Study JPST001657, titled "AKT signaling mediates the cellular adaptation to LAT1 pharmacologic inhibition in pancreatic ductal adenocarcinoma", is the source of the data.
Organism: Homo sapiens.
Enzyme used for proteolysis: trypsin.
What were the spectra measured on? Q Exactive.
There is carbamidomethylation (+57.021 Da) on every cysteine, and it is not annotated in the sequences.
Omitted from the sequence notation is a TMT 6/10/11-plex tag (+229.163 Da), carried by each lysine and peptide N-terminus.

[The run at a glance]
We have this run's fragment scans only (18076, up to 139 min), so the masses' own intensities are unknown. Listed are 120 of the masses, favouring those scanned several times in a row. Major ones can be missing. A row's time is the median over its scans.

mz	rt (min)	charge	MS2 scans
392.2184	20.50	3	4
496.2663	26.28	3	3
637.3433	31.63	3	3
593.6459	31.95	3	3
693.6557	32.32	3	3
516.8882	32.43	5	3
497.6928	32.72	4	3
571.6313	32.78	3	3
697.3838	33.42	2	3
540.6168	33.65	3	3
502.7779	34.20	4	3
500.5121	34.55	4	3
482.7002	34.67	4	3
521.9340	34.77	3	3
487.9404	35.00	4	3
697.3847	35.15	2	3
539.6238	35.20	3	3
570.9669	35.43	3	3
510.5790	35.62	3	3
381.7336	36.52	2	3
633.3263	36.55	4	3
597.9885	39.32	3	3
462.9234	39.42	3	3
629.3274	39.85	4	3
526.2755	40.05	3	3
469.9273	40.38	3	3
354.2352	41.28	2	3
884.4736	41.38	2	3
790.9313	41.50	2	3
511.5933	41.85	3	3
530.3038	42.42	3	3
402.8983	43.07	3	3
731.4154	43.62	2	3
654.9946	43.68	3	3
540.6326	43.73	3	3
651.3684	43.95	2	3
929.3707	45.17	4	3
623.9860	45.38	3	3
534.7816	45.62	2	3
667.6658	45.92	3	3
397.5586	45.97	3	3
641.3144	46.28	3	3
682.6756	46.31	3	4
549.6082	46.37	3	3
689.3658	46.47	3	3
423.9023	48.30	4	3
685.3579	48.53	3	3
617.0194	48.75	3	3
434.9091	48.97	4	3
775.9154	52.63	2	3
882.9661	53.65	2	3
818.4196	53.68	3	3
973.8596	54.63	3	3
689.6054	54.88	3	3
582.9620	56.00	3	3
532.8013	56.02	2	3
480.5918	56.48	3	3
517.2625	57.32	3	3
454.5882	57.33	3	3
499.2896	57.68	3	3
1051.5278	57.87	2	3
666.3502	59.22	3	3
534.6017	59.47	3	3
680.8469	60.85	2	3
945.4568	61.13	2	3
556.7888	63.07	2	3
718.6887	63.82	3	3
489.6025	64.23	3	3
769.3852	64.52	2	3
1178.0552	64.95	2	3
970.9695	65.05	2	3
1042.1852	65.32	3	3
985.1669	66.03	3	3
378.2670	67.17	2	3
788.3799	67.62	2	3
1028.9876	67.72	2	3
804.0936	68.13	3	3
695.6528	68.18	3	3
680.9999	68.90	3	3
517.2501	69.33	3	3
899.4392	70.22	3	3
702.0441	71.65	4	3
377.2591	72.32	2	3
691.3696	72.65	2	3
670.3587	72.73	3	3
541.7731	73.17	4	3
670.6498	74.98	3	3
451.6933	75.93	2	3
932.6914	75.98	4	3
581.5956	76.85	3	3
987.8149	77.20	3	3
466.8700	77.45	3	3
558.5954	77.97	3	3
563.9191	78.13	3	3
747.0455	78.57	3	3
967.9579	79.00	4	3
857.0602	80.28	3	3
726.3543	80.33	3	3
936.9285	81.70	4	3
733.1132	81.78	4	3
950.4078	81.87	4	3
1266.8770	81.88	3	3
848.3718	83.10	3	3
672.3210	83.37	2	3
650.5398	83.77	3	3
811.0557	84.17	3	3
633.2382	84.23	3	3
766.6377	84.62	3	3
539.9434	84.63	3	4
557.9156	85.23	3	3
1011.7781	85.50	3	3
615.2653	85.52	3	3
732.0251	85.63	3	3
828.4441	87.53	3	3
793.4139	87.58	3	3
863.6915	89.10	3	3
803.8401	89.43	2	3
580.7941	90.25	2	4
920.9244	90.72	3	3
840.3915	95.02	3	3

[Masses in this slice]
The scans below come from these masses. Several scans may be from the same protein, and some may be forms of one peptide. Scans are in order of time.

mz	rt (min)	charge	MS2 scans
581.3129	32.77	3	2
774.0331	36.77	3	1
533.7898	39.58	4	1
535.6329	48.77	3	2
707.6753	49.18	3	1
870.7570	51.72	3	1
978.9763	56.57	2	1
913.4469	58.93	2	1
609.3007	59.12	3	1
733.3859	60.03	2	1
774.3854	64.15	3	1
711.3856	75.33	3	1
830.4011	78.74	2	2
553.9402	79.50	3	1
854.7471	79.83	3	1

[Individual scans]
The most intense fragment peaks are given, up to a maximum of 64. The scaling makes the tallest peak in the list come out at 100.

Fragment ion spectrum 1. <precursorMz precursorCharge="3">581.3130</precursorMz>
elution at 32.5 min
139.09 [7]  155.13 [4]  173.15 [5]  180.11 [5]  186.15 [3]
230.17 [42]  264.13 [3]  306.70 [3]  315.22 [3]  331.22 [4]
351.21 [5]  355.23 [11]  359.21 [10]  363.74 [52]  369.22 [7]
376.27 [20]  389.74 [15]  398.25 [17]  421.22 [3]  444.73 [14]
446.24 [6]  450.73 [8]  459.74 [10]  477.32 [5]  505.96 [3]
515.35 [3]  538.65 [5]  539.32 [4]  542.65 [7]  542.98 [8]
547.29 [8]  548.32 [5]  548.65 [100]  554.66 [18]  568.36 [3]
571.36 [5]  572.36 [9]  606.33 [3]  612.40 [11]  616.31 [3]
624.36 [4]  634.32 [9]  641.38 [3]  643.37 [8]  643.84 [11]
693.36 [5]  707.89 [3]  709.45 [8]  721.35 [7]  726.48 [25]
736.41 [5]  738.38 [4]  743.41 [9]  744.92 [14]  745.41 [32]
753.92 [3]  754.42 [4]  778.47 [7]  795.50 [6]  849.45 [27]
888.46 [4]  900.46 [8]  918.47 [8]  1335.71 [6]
Possible identities:
1) ETEFLS(ph)PPRK [99%]
From: Lamina-associated polypeptide 2, isoform alpha (TMPO, P42166)
Fragment ions:
- precursor-H3PO4+++, 548.65
- y4++, 363.74
- tag ion, 230.17
- b5+, 849.45
- y4+, 726.48
- y1+, 376.27
- y5-H3PO4++, 398.25
- y3-NH3+, 612.40
- y4-NH3++, 355.23
- b1+, 359.21
- y4-NH3+, 709.45
- y9-H3PO4++, 643.37
- b6-H3PO4+, 918.47
- y5-H3PO4+, 795.50
- int(PPR), 351.21
- a1+, 331.22
- y3-NH3++, 306.70
- y3++, 315.22
- y2-NH3+, 515.35

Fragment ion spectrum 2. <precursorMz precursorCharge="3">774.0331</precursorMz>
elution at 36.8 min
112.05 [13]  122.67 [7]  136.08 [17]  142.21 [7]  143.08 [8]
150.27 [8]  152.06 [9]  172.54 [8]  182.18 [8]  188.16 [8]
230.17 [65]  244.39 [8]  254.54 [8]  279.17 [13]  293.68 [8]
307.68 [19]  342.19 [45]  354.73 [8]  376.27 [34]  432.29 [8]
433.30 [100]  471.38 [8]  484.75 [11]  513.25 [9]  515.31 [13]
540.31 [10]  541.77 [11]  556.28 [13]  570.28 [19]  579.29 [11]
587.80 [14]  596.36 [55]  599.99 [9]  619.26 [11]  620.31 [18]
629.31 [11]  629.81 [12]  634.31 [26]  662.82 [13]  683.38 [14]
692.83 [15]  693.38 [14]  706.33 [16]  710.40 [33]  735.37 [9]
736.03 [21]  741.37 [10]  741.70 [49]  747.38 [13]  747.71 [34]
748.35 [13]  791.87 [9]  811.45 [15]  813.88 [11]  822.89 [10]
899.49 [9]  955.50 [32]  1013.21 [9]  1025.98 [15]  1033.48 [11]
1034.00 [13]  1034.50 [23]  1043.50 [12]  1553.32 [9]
Possible identities:
1) GNRGS(ph)GGGGGGGGQGSTNYGK [99%]
From: Isoform 3 of Heterogeneous nuclear ribonucleoprotein A/B (HNRNPAB, Q99729-3)
Fragment ions:
- y2+, 433.30
- tag ion, 230.17
- y3+, 596.36
- b5-H3PO4++, 342.19
- y1+, 376.27
- y4+, 710.40
- y7+, 955.50
- b14-H3PO4++, 634.31
- b13-H3PO4++, 570.28
- b4++, 307.68
- imm. Y, 136.08
- b16-H3PO4++, 706.33
- y5+, 811.45
- y4-NH3+, 693.38
- b5-H3PO4+, 683.38
- b3++, 279.17
- b15-H3PO4++, 662.82
- b12-H3PO4++, 541.77
- b18-H3PO4++, 813.88
- b13++, 619.26
- b10-H3PO4++, 484.75
- precursor-H3PO4+++, 741.37
- b3-NH3+, 540.31
- b11-H3PO4++, 513.25

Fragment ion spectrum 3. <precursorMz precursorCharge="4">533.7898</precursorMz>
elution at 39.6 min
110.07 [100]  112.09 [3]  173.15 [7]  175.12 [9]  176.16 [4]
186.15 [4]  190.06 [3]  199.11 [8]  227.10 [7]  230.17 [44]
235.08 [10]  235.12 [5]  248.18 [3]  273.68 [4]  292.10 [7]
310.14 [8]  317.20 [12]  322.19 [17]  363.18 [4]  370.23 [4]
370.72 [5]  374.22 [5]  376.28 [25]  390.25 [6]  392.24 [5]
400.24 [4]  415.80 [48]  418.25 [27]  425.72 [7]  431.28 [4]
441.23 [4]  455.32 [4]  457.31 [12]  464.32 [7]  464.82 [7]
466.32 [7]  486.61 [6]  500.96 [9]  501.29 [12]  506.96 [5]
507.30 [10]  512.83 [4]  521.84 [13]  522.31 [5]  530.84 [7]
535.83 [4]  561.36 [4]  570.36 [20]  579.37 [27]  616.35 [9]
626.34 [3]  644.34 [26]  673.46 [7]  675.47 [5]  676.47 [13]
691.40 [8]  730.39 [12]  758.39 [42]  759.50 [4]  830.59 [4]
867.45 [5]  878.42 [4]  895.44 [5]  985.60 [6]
Possible identities:
1) STPENHPET(ph)PKK [99%]
From: Nipped-B-like protein (NIPBL, Q6KC79)
Fragment ions:
- imm. H, 110.07
- y3++, 415.80
- tag ion, 230.17
- b5+, 758.39
- b2+, 418.25
- b4+, 644.34
- y1+, 376.28
- y6-H3PO4++, 570.36
- y5-H3PO4++, 521.84
- b1+, 317.20
- y4-H3PO4++, 457.31
- a5+, 730.39
- a4+, 616.35
- int(TP), 199.11
- int(PE), 227.10
- a2+, 390.25
- int(HP), 235.12
- b6+, 895.44
- a6+, 867.45
- y3+, 830.59
- b6-NH3+, 878.42
- b2-H2O+, 400.24
- int(PK), 455.32

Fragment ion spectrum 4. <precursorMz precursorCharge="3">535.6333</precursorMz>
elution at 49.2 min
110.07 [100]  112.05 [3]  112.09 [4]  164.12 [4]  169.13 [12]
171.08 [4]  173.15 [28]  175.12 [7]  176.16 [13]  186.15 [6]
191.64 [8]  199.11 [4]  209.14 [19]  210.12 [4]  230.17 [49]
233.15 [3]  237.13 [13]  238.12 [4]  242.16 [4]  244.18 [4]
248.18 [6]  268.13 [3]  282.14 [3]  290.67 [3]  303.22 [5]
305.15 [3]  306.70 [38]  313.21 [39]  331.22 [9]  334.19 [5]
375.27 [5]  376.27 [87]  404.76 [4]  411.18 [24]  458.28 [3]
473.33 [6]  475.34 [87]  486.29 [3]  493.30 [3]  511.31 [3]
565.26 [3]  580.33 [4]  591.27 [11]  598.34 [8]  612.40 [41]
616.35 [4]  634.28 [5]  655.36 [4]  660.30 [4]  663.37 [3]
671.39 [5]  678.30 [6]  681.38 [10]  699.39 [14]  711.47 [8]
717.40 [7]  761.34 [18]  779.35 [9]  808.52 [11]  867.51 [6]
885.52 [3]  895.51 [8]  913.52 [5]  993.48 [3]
Possible identities:
1) T(ph)PTSTPVHVK [99%]
From: YEATS domain-containing protein 2 (YEATS2, Q9ULM3)
Fragment ions:
- imm. H, 110.07
- y1+, 376.27
- y2+, 475.34
- tag ion, 230.17
- y3+, 612.40
- y3++, 306.70
- b1+, 411.18
- int(VH-CO), 209.14
- b5-H3PO4+, 699.39
- int(VH), 237.13
- b3-H2O+, 591.27
- y5+, 808.52
- b5-H2O+, 779.35
- y4+, 711.47
- b7-H3PO4+, 895.51
- b4-H3PO4+, 598.34
- b4-H2O+, 678.30
- int(PVH), 334.19
- y5++, 404.76
- int(PT), 199.11
- b3-H3PO4+, 511.31
- b7+, 993.48

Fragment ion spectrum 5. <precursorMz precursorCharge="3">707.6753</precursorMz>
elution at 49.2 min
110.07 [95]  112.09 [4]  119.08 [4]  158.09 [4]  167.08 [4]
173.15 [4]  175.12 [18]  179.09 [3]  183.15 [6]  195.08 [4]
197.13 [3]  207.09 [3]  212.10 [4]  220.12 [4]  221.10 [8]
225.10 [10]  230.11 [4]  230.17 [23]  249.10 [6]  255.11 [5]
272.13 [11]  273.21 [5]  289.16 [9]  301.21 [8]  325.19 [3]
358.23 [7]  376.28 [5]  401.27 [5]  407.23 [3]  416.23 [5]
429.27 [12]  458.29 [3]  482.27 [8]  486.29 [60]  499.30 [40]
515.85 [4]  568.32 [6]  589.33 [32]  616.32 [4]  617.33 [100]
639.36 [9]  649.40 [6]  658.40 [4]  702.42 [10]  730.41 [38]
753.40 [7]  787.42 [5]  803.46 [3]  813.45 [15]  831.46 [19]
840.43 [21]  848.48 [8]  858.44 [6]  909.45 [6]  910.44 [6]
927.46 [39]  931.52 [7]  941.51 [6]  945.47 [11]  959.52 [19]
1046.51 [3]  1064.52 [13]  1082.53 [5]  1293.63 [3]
Possible identities:
1) AGAGMITQHSSNAS(ph)PINR [99%]
From: SAFB-like transcription modulator (SLTM, Q9NWH9)
Fragment ions:
- b5+, 617.33
- imm. H, 110.07
- b4+, 486.29
- y4+, 499.30
- y9-H3PO4+, 927.46
- b6+, 730.41
- a5+, 589.33
- tag ion, 230.17
- y8-H3PO4+, 840.43
- b8+, 959.52
- b7+, 831.46
- y1+, 175.12
- b7-H2O+, 813.45
- y10-H3PO4+, 1064.52
- b3+, 429.27
- y2-NH3+, 272.13
- a6+, 702.42
- int(HS), 225.10
- y6-H3PO4+, 639.36
- y2+, 289.16
- b1+, 301.21
- y4-NH3+, 482.27
- y7-H3PO4+, 753.40
- b2+, 358.23
- a8+, 931.52
- y5-H3PO4+, 568.32
- b8-H2O+, 941.51
- a1+, 273.21
- a3+, 401.27
- imm. R-NH3, 112.09
- y1-NH3+, 158.09
- int(TQ), 230.11
- int(TQ-H2O), 212.10
- y12-H3PO4+, 1293.63
- a7+, 803.46
- int(HS-H2O), 207.09
- int(PIN), 325.19
- a4+, 458.29

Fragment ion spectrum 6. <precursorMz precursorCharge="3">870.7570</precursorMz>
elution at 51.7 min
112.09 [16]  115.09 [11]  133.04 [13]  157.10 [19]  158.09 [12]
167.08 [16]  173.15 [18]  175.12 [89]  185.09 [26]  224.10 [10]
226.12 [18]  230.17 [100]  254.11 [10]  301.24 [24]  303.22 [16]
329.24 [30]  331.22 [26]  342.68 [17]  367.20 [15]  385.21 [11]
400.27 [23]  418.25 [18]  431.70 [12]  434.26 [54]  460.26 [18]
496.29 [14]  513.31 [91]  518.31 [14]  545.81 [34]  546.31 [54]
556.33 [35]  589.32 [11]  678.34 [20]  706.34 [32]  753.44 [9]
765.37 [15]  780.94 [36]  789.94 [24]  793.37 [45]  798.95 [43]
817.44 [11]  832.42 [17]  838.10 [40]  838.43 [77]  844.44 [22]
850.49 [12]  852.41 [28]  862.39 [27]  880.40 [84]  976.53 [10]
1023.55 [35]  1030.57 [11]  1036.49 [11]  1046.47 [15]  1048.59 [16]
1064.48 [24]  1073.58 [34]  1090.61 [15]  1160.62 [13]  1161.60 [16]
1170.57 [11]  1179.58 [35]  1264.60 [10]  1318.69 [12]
Possible identities:
1) TSQCSSPSLSASPGS(ph)PTRPQIR [98%]
From: Zinc finger E-box-binding homeobox 1 (ZEB1, P37275)
Fragment ions:
- tag ion, 230.17
- y4+, 513.31
- y1+, 175.12
- b6+, 880.40
- precursor-H3PO4+++ iso1, 838.43
- y7++, 434.26
- b3+, 546.31
- b5+, 793.37
- precursor-H3PO4+++, 838.10
- y10-H3PO4++, 545.81
- b4+, 706.34
- a6+, 852.41
- b6-H2O+, 862.39
- b1+, 331.22
- int(SP), 185.09
- b8+, 1064.48
- a4+, 678.34
- int(SP-CO), 157.10
- int(PQ), 226.12
- b2+, 418.25
- a1+, 303.22
- int(SP-H2O), 167.08
- imm. R-NH3, 112.09
- y10-H3PO4+, 1090.61
- b8-H2O+, 1046.47
- y14-NH3++, 765.37
- a3+, 518.31
- y4-NH3+, 496.29
- imm. C(cam), 133.04
- y7-NH3+, 850.49
- y1-NH3+, 158.09
- a8+, 1036.49
- y11-H3PO4++, 589.32
- int(SPSL), 385.21
- y10-H2O+, 1170.57
- b10+, 1264.60
- y6-NH3+, 753.44

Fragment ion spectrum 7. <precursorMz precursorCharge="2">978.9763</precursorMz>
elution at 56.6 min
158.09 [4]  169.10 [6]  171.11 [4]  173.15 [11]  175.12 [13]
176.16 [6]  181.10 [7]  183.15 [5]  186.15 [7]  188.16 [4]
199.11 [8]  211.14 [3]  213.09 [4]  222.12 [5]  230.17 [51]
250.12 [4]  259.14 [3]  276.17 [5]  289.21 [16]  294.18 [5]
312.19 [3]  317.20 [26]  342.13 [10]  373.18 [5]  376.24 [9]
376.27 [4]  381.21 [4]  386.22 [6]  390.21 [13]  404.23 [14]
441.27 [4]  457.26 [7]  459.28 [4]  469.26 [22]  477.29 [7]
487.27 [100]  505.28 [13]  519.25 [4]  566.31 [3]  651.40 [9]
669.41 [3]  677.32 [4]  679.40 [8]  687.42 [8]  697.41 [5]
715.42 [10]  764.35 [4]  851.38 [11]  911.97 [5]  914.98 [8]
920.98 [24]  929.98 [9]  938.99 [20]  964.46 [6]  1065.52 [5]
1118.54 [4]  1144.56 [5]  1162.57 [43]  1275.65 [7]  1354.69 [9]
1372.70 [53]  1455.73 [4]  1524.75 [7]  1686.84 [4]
Possible identities:
1) SST(ph)PLPTISSSAENTR [99%]
From: Lamina-associated polypeptide 2, isoform alpha (TMPO, P42166)
Fragment ions:
- b3-H3PO4+, 487.27
- y13+, 1372.70
- tag ion, 230.17
- y11+, 1162.57
- b1+, 317.20
- a1+, 289.21
- b2+, 404.23
- y3+, 390.21
- y1+, 175.12
- y8+, 851.38
- precursor-H3PO4++, 929.98
- a2+, 376.24
- y13-H2O+, 1354.69
- int(PT), 199.11
- int(PT-H2O), 181.10
- y12+, 1275.65
- y9+, 964.46
- b2-H2O+, 386.22
- y3-NH3+, 373.18
- y10+, 1065.52
- y11-H2O+, 1144.56
- int(LPT-H2O), 294.18
- b5-H3PO4+, 697.41
- y2+, 276.17
- int(PL-CO), 183.15
- y7+, 764.35
- y4+, 519.25
- y14-H3PO4+, 1455.73
- y1-NH3+, 158.09
- int(PT-CO), 171.11
- y6+, 677.32
- int(PL), 211.14
- y2-NH3+, 259.14
- int(LPT), 312.19

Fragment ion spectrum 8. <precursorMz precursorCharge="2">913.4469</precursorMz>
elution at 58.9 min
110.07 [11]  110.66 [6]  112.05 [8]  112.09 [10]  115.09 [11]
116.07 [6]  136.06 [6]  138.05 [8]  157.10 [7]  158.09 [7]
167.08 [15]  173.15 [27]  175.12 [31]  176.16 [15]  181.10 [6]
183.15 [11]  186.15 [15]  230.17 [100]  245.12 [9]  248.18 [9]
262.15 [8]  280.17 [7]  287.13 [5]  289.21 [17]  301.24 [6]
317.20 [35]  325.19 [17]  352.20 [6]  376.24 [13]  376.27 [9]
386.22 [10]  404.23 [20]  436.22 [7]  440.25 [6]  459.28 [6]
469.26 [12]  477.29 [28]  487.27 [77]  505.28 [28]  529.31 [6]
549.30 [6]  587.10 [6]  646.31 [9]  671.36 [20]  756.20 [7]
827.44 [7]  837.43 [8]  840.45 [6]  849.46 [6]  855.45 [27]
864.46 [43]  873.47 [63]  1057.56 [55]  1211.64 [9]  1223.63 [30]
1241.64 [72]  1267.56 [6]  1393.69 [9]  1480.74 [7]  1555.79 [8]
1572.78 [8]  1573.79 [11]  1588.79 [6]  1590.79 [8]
Possible identities:
1) SSTPS(ph)PSPLNLSSSR [85%]
2) SST(ph)PSPSPLNLSSSR [10%]
From: Zinc finger E-box-binding homeobox 1 (ZEB1, P37275)
Fragment ions for the leading candidate:
- tag ion, 230.17
- b3-H2O+, 487.27
- y10+, 1057.56
- precursor-H3PO4++, 864.46
- b1+, 317.20
- y1+, 175.12
- y12-H3PO4+, 1223.63
- a3+, 477.29
- b3+, 505.28
- b2+, 404.23
- b5-H3PO4+, 671.36
- int(PLN), 325.19
- a1+, 289.21
- a2+, 376.24
- imm. R-NH3, 112.09
- b2-H2O+, 386.22
- y6-NH3+, 646.31
- y2-NH3+, 245.12
- y2+, 262.15
- y4+, 436.22
- y1-NH3+, 158.09
- y5+, 549.30

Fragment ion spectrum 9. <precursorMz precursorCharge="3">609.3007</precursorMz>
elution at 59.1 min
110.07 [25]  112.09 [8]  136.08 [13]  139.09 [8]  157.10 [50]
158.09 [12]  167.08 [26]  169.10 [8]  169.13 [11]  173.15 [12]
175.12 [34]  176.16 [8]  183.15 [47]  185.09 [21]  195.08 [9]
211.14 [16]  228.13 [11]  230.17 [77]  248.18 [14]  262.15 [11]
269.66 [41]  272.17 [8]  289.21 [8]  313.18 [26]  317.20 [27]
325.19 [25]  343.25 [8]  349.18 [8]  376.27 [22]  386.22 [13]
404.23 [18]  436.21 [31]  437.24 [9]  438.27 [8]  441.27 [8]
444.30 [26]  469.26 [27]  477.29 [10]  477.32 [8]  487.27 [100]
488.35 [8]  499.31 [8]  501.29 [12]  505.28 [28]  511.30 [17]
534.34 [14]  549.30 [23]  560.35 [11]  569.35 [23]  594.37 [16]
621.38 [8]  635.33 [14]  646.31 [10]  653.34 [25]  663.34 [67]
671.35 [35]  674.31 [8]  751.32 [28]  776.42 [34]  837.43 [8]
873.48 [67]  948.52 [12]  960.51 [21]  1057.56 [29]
The same neutral mass as scan 8, in a different charge state and at about the same time. The peaks in common include that scan's b1+, b2+, b3+, y1+, y2+, y4+, y5+ and y10+.
Possible identities:
1) SSTPS(ph)PSPLNLSSSR [85%]
2) SST(ph)PSPSPLNLSSSR [15%]
From: Zinc finger E-box-binding homeobox 1 (ZEB1, P37275)
Fragment ions for the leading candidate:
- b3-H2O+, 487.27
- tag ion, 230.17
- y8+, 873.48
- y6+, 663.34
- int(PS-CO), 157.10
- int(PL-CO), 183.15
- b5-H3PO4+, 671.35
- y1+, 175.12
- y7+, 776.42
- y4+, 436.21
- y10+, 1057.56
- b3+, 505.28
- b5-H2O+, 751.32
- b1+, 317.20
- int(PS-H2O), 167.08
- int(PLN), 325.19
- y5+, 549.30
- int(PS), 185.09
- y9+, 960.51
- b2+, 404.23
- int(PL), 211.14
- b2-H2O+, 386.22
- y1-NH3+, 158.09
- y2+, 262.15
- int(LN), 228.13
- y6-NH3+, 646.31
- a3+, 477.29
- y8++, 437.24
- imm. R-NH3, 112.09
- int(PLNL), 438.27
- y3+, 349.18
- a1+, 289.21

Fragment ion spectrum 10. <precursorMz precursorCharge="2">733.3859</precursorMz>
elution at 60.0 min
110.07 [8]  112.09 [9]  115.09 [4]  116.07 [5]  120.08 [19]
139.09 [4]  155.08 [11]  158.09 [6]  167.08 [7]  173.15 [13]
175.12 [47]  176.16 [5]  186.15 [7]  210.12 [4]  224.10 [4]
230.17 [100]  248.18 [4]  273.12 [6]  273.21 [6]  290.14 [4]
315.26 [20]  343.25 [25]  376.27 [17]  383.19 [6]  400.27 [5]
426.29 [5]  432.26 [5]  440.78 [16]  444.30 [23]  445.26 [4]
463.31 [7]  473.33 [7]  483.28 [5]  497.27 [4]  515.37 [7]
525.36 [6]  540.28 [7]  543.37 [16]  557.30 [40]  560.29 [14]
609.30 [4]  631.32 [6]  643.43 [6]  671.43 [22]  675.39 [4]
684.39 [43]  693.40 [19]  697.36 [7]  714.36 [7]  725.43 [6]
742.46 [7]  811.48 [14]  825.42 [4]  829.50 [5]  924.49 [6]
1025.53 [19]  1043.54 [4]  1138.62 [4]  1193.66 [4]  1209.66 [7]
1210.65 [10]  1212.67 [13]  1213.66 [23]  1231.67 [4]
Possible identities:
1) ITVQAS(ph)PGLDR [99%]
From: Mitogen-activated protein kinase kinase kinase 11 (MAP3K11, Q16584)
Fragment ions:
- tag ion, 230.17
- y1+, 175.12
- precursor-H3PO4++, 684.39
- y5+, 557.30
- b1+, 343.25
- b2+, 444.30
- b4+, 671.43
- a1+, 315.26
- y10-H3PO4+, 1025.53
- b3+, 543.37
- b6-H3PO4+, 811.48
- int(PG), 155.08
- imm. R-NH3, 112.09
- a3+, 515.37
- y7-H3PO4+, 697.36
- b5+, 742.46
- y5-NH3+, 540.28
- y9-H3PO4+, 924.49
- a4+, 643.43
- y1-NH3+, 158.09
- y2-NH3+, 273.12
- int(PGLD), 383.19
- b3-H2O+, 525.36
- b2-H2O+, 426.29
- y2+, 290.14
- y8-H3PO4+, 825.42
- b10-H3PO4+, 1193.66

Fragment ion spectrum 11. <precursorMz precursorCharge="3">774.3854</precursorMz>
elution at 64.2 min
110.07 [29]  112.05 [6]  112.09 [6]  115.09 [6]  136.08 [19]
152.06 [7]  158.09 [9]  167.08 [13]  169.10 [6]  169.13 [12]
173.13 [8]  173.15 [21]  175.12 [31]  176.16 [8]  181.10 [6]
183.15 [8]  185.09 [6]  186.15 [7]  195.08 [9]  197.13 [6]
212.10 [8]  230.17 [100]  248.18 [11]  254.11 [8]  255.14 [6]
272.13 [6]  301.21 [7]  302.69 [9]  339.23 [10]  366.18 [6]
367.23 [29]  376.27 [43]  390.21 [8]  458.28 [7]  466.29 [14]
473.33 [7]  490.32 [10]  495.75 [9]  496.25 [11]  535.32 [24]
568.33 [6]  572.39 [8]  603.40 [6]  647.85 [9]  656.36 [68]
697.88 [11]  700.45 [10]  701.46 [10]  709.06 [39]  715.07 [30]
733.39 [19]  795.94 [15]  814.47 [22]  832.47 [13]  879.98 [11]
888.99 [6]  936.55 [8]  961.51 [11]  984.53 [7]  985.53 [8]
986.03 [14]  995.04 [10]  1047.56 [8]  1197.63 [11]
Possible identities:
1) HVS(ph)PVT(ph)PPREVPIYANR [99%]
From: Disintegrin and metalloproteinase domain-containing protein 9 (ADAM9, Q13443)
Fragment ions:
- tag ion, 230.17
- y11++, 656.36
- y1+, 175.12
- b1+, 367.23
- imm. H, 110.07
- b3-H3PO4+, 535.32
- y6+, 733.39
- imm. Y, 136.08
- y14-H3PO4++, 795.94
- b2+, 466.29
- y10-NH3+, 1197.63
- y12-H3PO4++, 697.88
- y8+, 961.51
- a1+, 339.23
- y1-NH3+, 158.09
- y11-NH3++, 647.85
- imm. R-NH3, 112.09
- y2-NH3+, 272.13

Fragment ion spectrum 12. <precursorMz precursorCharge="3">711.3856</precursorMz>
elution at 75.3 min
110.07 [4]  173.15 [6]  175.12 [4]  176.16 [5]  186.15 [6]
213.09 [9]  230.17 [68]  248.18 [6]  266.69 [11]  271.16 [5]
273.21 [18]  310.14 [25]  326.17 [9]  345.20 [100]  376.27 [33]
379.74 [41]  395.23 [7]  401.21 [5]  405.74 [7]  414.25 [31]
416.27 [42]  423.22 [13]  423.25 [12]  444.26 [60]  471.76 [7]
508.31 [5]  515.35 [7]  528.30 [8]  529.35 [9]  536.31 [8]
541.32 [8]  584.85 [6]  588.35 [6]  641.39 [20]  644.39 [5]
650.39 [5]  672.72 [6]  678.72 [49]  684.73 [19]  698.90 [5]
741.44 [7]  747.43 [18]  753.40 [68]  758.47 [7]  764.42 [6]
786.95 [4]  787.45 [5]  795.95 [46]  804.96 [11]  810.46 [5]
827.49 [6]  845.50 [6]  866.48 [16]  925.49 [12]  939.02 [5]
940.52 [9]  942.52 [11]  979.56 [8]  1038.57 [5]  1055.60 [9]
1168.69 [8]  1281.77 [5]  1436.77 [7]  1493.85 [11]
Possible identities:
1) DVPPDILLDS(ph)PERK [99%]
From: Nipped-B-like protein (NIPBL, Q6KC79)
Fragment ions:
- b1+, 345.20
- tag ion, 230.17
- b5+, 753.40
- b2+, 444.26
- precursor-H3PO4+++, 678.72
- y12-H3PO4++, 795.95
- a2+, 416.27
- y4++, 379.74
- y1+, 376.27
- y5-H3PO4++, 414.25
- int(PPD), 310.14
- y9-H3PO4++, 641.39
- y11-H3PO4++, 747.43
- b6+, 866.48
- int(PPDI), 423.22
- y6-H3PO4+, 942.52
- y2++, 266.69
- y11-H3PO4+, 1493.85
- int(PDI), 326.17
- int(PD), 213.09
- y7-H3PO4+, 1055.60
- int(PPDIL), 536.31
- b3+, 541.32
- b7+, 979.56
- y8-H3PO4+, 1168.69
- y7-H3PO4++, 528.30
- y4+, 758.47
- y6-H3PO4++, 471.76
- y4-NH3+, 741.44
- y2-NH3+, 515.35
- y5-H3PO4+, 827.49
- y8-H3PO4++, 584.85
- y13-H3PO4++, 845.50
- y3-NH3+, 644.39
- y9-H3PO4+, 1281.77
- y10-H3PO4++, 698.90

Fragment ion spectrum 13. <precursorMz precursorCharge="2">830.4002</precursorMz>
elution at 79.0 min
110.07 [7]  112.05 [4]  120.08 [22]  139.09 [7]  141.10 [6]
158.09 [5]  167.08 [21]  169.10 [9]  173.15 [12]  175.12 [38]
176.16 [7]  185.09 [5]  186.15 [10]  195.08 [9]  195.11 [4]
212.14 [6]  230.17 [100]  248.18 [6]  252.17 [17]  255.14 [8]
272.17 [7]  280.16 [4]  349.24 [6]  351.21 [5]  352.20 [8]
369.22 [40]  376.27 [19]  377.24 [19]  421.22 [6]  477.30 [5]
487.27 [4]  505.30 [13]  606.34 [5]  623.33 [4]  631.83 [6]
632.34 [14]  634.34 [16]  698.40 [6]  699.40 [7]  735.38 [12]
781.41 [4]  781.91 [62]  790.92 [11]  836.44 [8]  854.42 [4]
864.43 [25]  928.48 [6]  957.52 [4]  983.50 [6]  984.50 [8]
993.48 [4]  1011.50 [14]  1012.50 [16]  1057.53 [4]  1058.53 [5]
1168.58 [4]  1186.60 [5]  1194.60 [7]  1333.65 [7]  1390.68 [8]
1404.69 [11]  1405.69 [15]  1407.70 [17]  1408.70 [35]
Possible identities:
1) FQETEFLS(ph)PPR [99%]
From: Lamina-associated polypeptide 2, isoform alpha (TMPO, P42166)
Fragment ions:
- tag ion, 230.17
- y3+, 369.22
- y1+, 175.12
- b5+, 864.43
- imm. F, 120.08
- b1+, 377.24
- b3+, 634.34
- b6+ iso1, 1012.50
- b6+, 1011.50
- b2+, 505.30
- b4+, 735.38
- y3-NH3+, 352.20
- y2-NH3+, 255.14
- a5+, 836.44
- y2+, 272.17
- y8-H3PO4+, 928.48
- y6-H3PO4+, 698.40
- a6+, 983.50
- a1+, 349.24
- y3-H2O+, 351.21
- y1-NH3+, 158.09
- a2+, 477.30
- y9-H3PO4+ iso1, 1058.53
- a3+, 606.34
- precursor-H3PO4++, 781.41
- y9-H3PO4+, 1057.53
- b6-H2O+, 993.48

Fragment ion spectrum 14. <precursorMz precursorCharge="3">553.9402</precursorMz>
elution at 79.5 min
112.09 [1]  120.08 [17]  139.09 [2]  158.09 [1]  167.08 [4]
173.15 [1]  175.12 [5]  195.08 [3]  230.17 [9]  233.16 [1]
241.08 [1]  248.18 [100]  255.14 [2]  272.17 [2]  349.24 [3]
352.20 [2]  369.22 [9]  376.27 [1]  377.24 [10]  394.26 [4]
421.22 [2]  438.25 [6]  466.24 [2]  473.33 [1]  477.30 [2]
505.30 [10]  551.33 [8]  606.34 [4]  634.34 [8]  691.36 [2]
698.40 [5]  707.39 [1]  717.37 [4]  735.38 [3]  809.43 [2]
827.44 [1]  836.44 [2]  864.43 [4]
The same neutral mass as scan 13, in a different charge state. The peaks in common include that scan's b1+, b2+, b3+, b4+, b5+, y1+, y2+ and y3+.
Possible identities:
1) FQETEFLS(ph)PPR [99%]
From: Lamina-associated polypeptide 2, isoform alpha (TMPO, P42166)
Fragment ions:
- imm. F, 120.08
- b2+, 505.30
- b1+, 377.24
- y3+, 369.22
- tag ion, 230.17
- b3+, 634.34
- y5-H3PO4+, 551.33
- y4-H3PO4+, 438.25
- y1+, 175.12
- y6-H3PO4+, 698.40
- b5+, 864.43
- b4-H2O+, 717.37
- a3+, 606.34
- b4+, 735.38
- a1+, 349.24
- y2+, 272.17
- a5+, 836.44
- y3-NH3+, 352.20
- a2+, 477.30
- y2-NH3+, 255.14
- a4+, 707.39
- y7-H3PO4+, 827.44
- y1-NH3+, 158.09
- imm. R-NH3, 112.09

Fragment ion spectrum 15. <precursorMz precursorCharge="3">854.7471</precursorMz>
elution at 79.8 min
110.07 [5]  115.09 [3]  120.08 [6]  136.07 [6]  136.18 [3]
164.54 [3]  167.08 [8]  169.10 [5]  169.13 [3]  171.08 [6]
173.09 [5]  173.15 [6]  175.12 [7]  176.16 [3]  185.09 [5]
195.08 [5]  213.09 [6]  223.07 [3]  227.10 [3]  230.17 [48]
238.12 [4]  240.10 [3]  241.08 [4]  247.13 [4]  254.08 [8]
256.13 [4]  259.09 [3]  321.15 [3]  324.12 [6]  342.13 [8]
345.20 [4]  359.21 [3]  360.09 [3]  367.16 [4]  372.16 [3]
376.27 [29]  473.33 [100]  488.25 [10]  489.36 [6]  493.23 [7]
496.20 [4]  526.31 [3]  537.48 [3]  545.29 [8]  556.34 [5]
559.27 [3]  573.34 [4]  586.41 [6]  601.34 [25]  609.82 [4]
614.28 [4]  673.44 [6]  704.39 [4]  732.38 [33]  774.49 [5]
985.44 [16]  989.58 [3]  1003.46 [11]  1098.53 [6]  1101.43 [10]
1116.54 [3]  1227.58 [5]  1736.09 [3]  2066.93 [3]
Possible identities:
1) EELMS(ph)SDLEETAGSTSIPK [50%]
2) EELMSS(ph)DLEETAGSTSIPK [45%]
From: Nucleolar protein 56 (NOP56, O00567)
Fragment ions for the leading candidate:
- y2+, 473.33
- tag ion, 230.17
- b4+, 732.38
- y1+, 376.27
- b3+, 601.34
- b7-H3PO4+, 1003.46
- b2+, 488.25
- b7+, 1101.43
- y4+, 673.44
- y3+, 586.41
- y5+, 774.49
- int(TA), 173.09
- int(EE-H2O), 241.08
- a4+, 704.39
- a3+, 573.34
- b8-H3PO4+, 1116.54
- y8+, 989.58
- b1+, 359.21
- int(EE), 259.09

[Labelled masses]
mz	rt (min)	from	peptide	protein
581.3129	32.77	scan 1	ETEFLS(ph)PPRK	TMPO
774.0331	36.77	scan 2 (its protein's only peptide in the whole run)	GNRGS(ph)GGGGGGGGQGSTNYGK	HNRNPAB (rests on one peptide)
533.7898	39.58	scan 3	STPENHPET(ph)PKK	NIPBL
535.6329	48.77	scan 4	T(ph)PTSTPVHVK	YEATS2
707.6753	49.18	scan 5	AGAGMITQHSSNAS(ph)PINR	SLTM
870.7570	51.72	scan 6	TSQCSSPSLSASPGS(ph)PTRPQIR	ZEB1
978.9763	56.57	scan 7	SST(ph)PLPTISSSAENTR	TMPO
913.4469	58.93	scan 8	SSTPS(ph)PSPLNLSSSR (site uncertain)	ZEB1
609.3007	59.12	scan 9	SSTPS(ph)PSPLNLSSSR (site uncertain)	ZEB1
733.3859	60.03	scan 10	ITVQAS(ph)PGLDR	MAP3K11
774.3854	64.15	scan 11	HVS(ph)PVT(ph)PPREVPIYANR	ADAM9
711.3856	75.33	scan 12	DVPPDILLDS(ph)PERK	NIPBL
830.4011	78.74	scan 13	FQETEFLS(ph)PPR	TMPO
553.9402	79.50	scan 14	FQETEFLS(ph)PPR	TMPO
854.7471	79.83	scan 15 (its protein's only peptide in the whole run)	EELMS(ph)SDLEETAGSTSIPK (site uncertain)	NOP56 (rests on one peptide)

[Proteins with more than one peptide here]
- Scans 1, 7, 13 and 14: 3 peptides of Lamina-associated polypeptide 2, isoform alpha (TMPO, P42166). These scans cover residues 158-173 and 417-428 of its 694 residues.
- Scans 3 and 12: 2 peptides of Nipped-B-like protein (NIPBL, Q6KC79). These scans cover residues 309-322 and 591-602 of its 2804 residues.
- Scans 6, 8 and 9: 2 peptides of Zinc finger E-box-binding homeobox 1 (ZEB1, P37275). These scans cover residues 308-329 and 700-714 of its 1124 residues.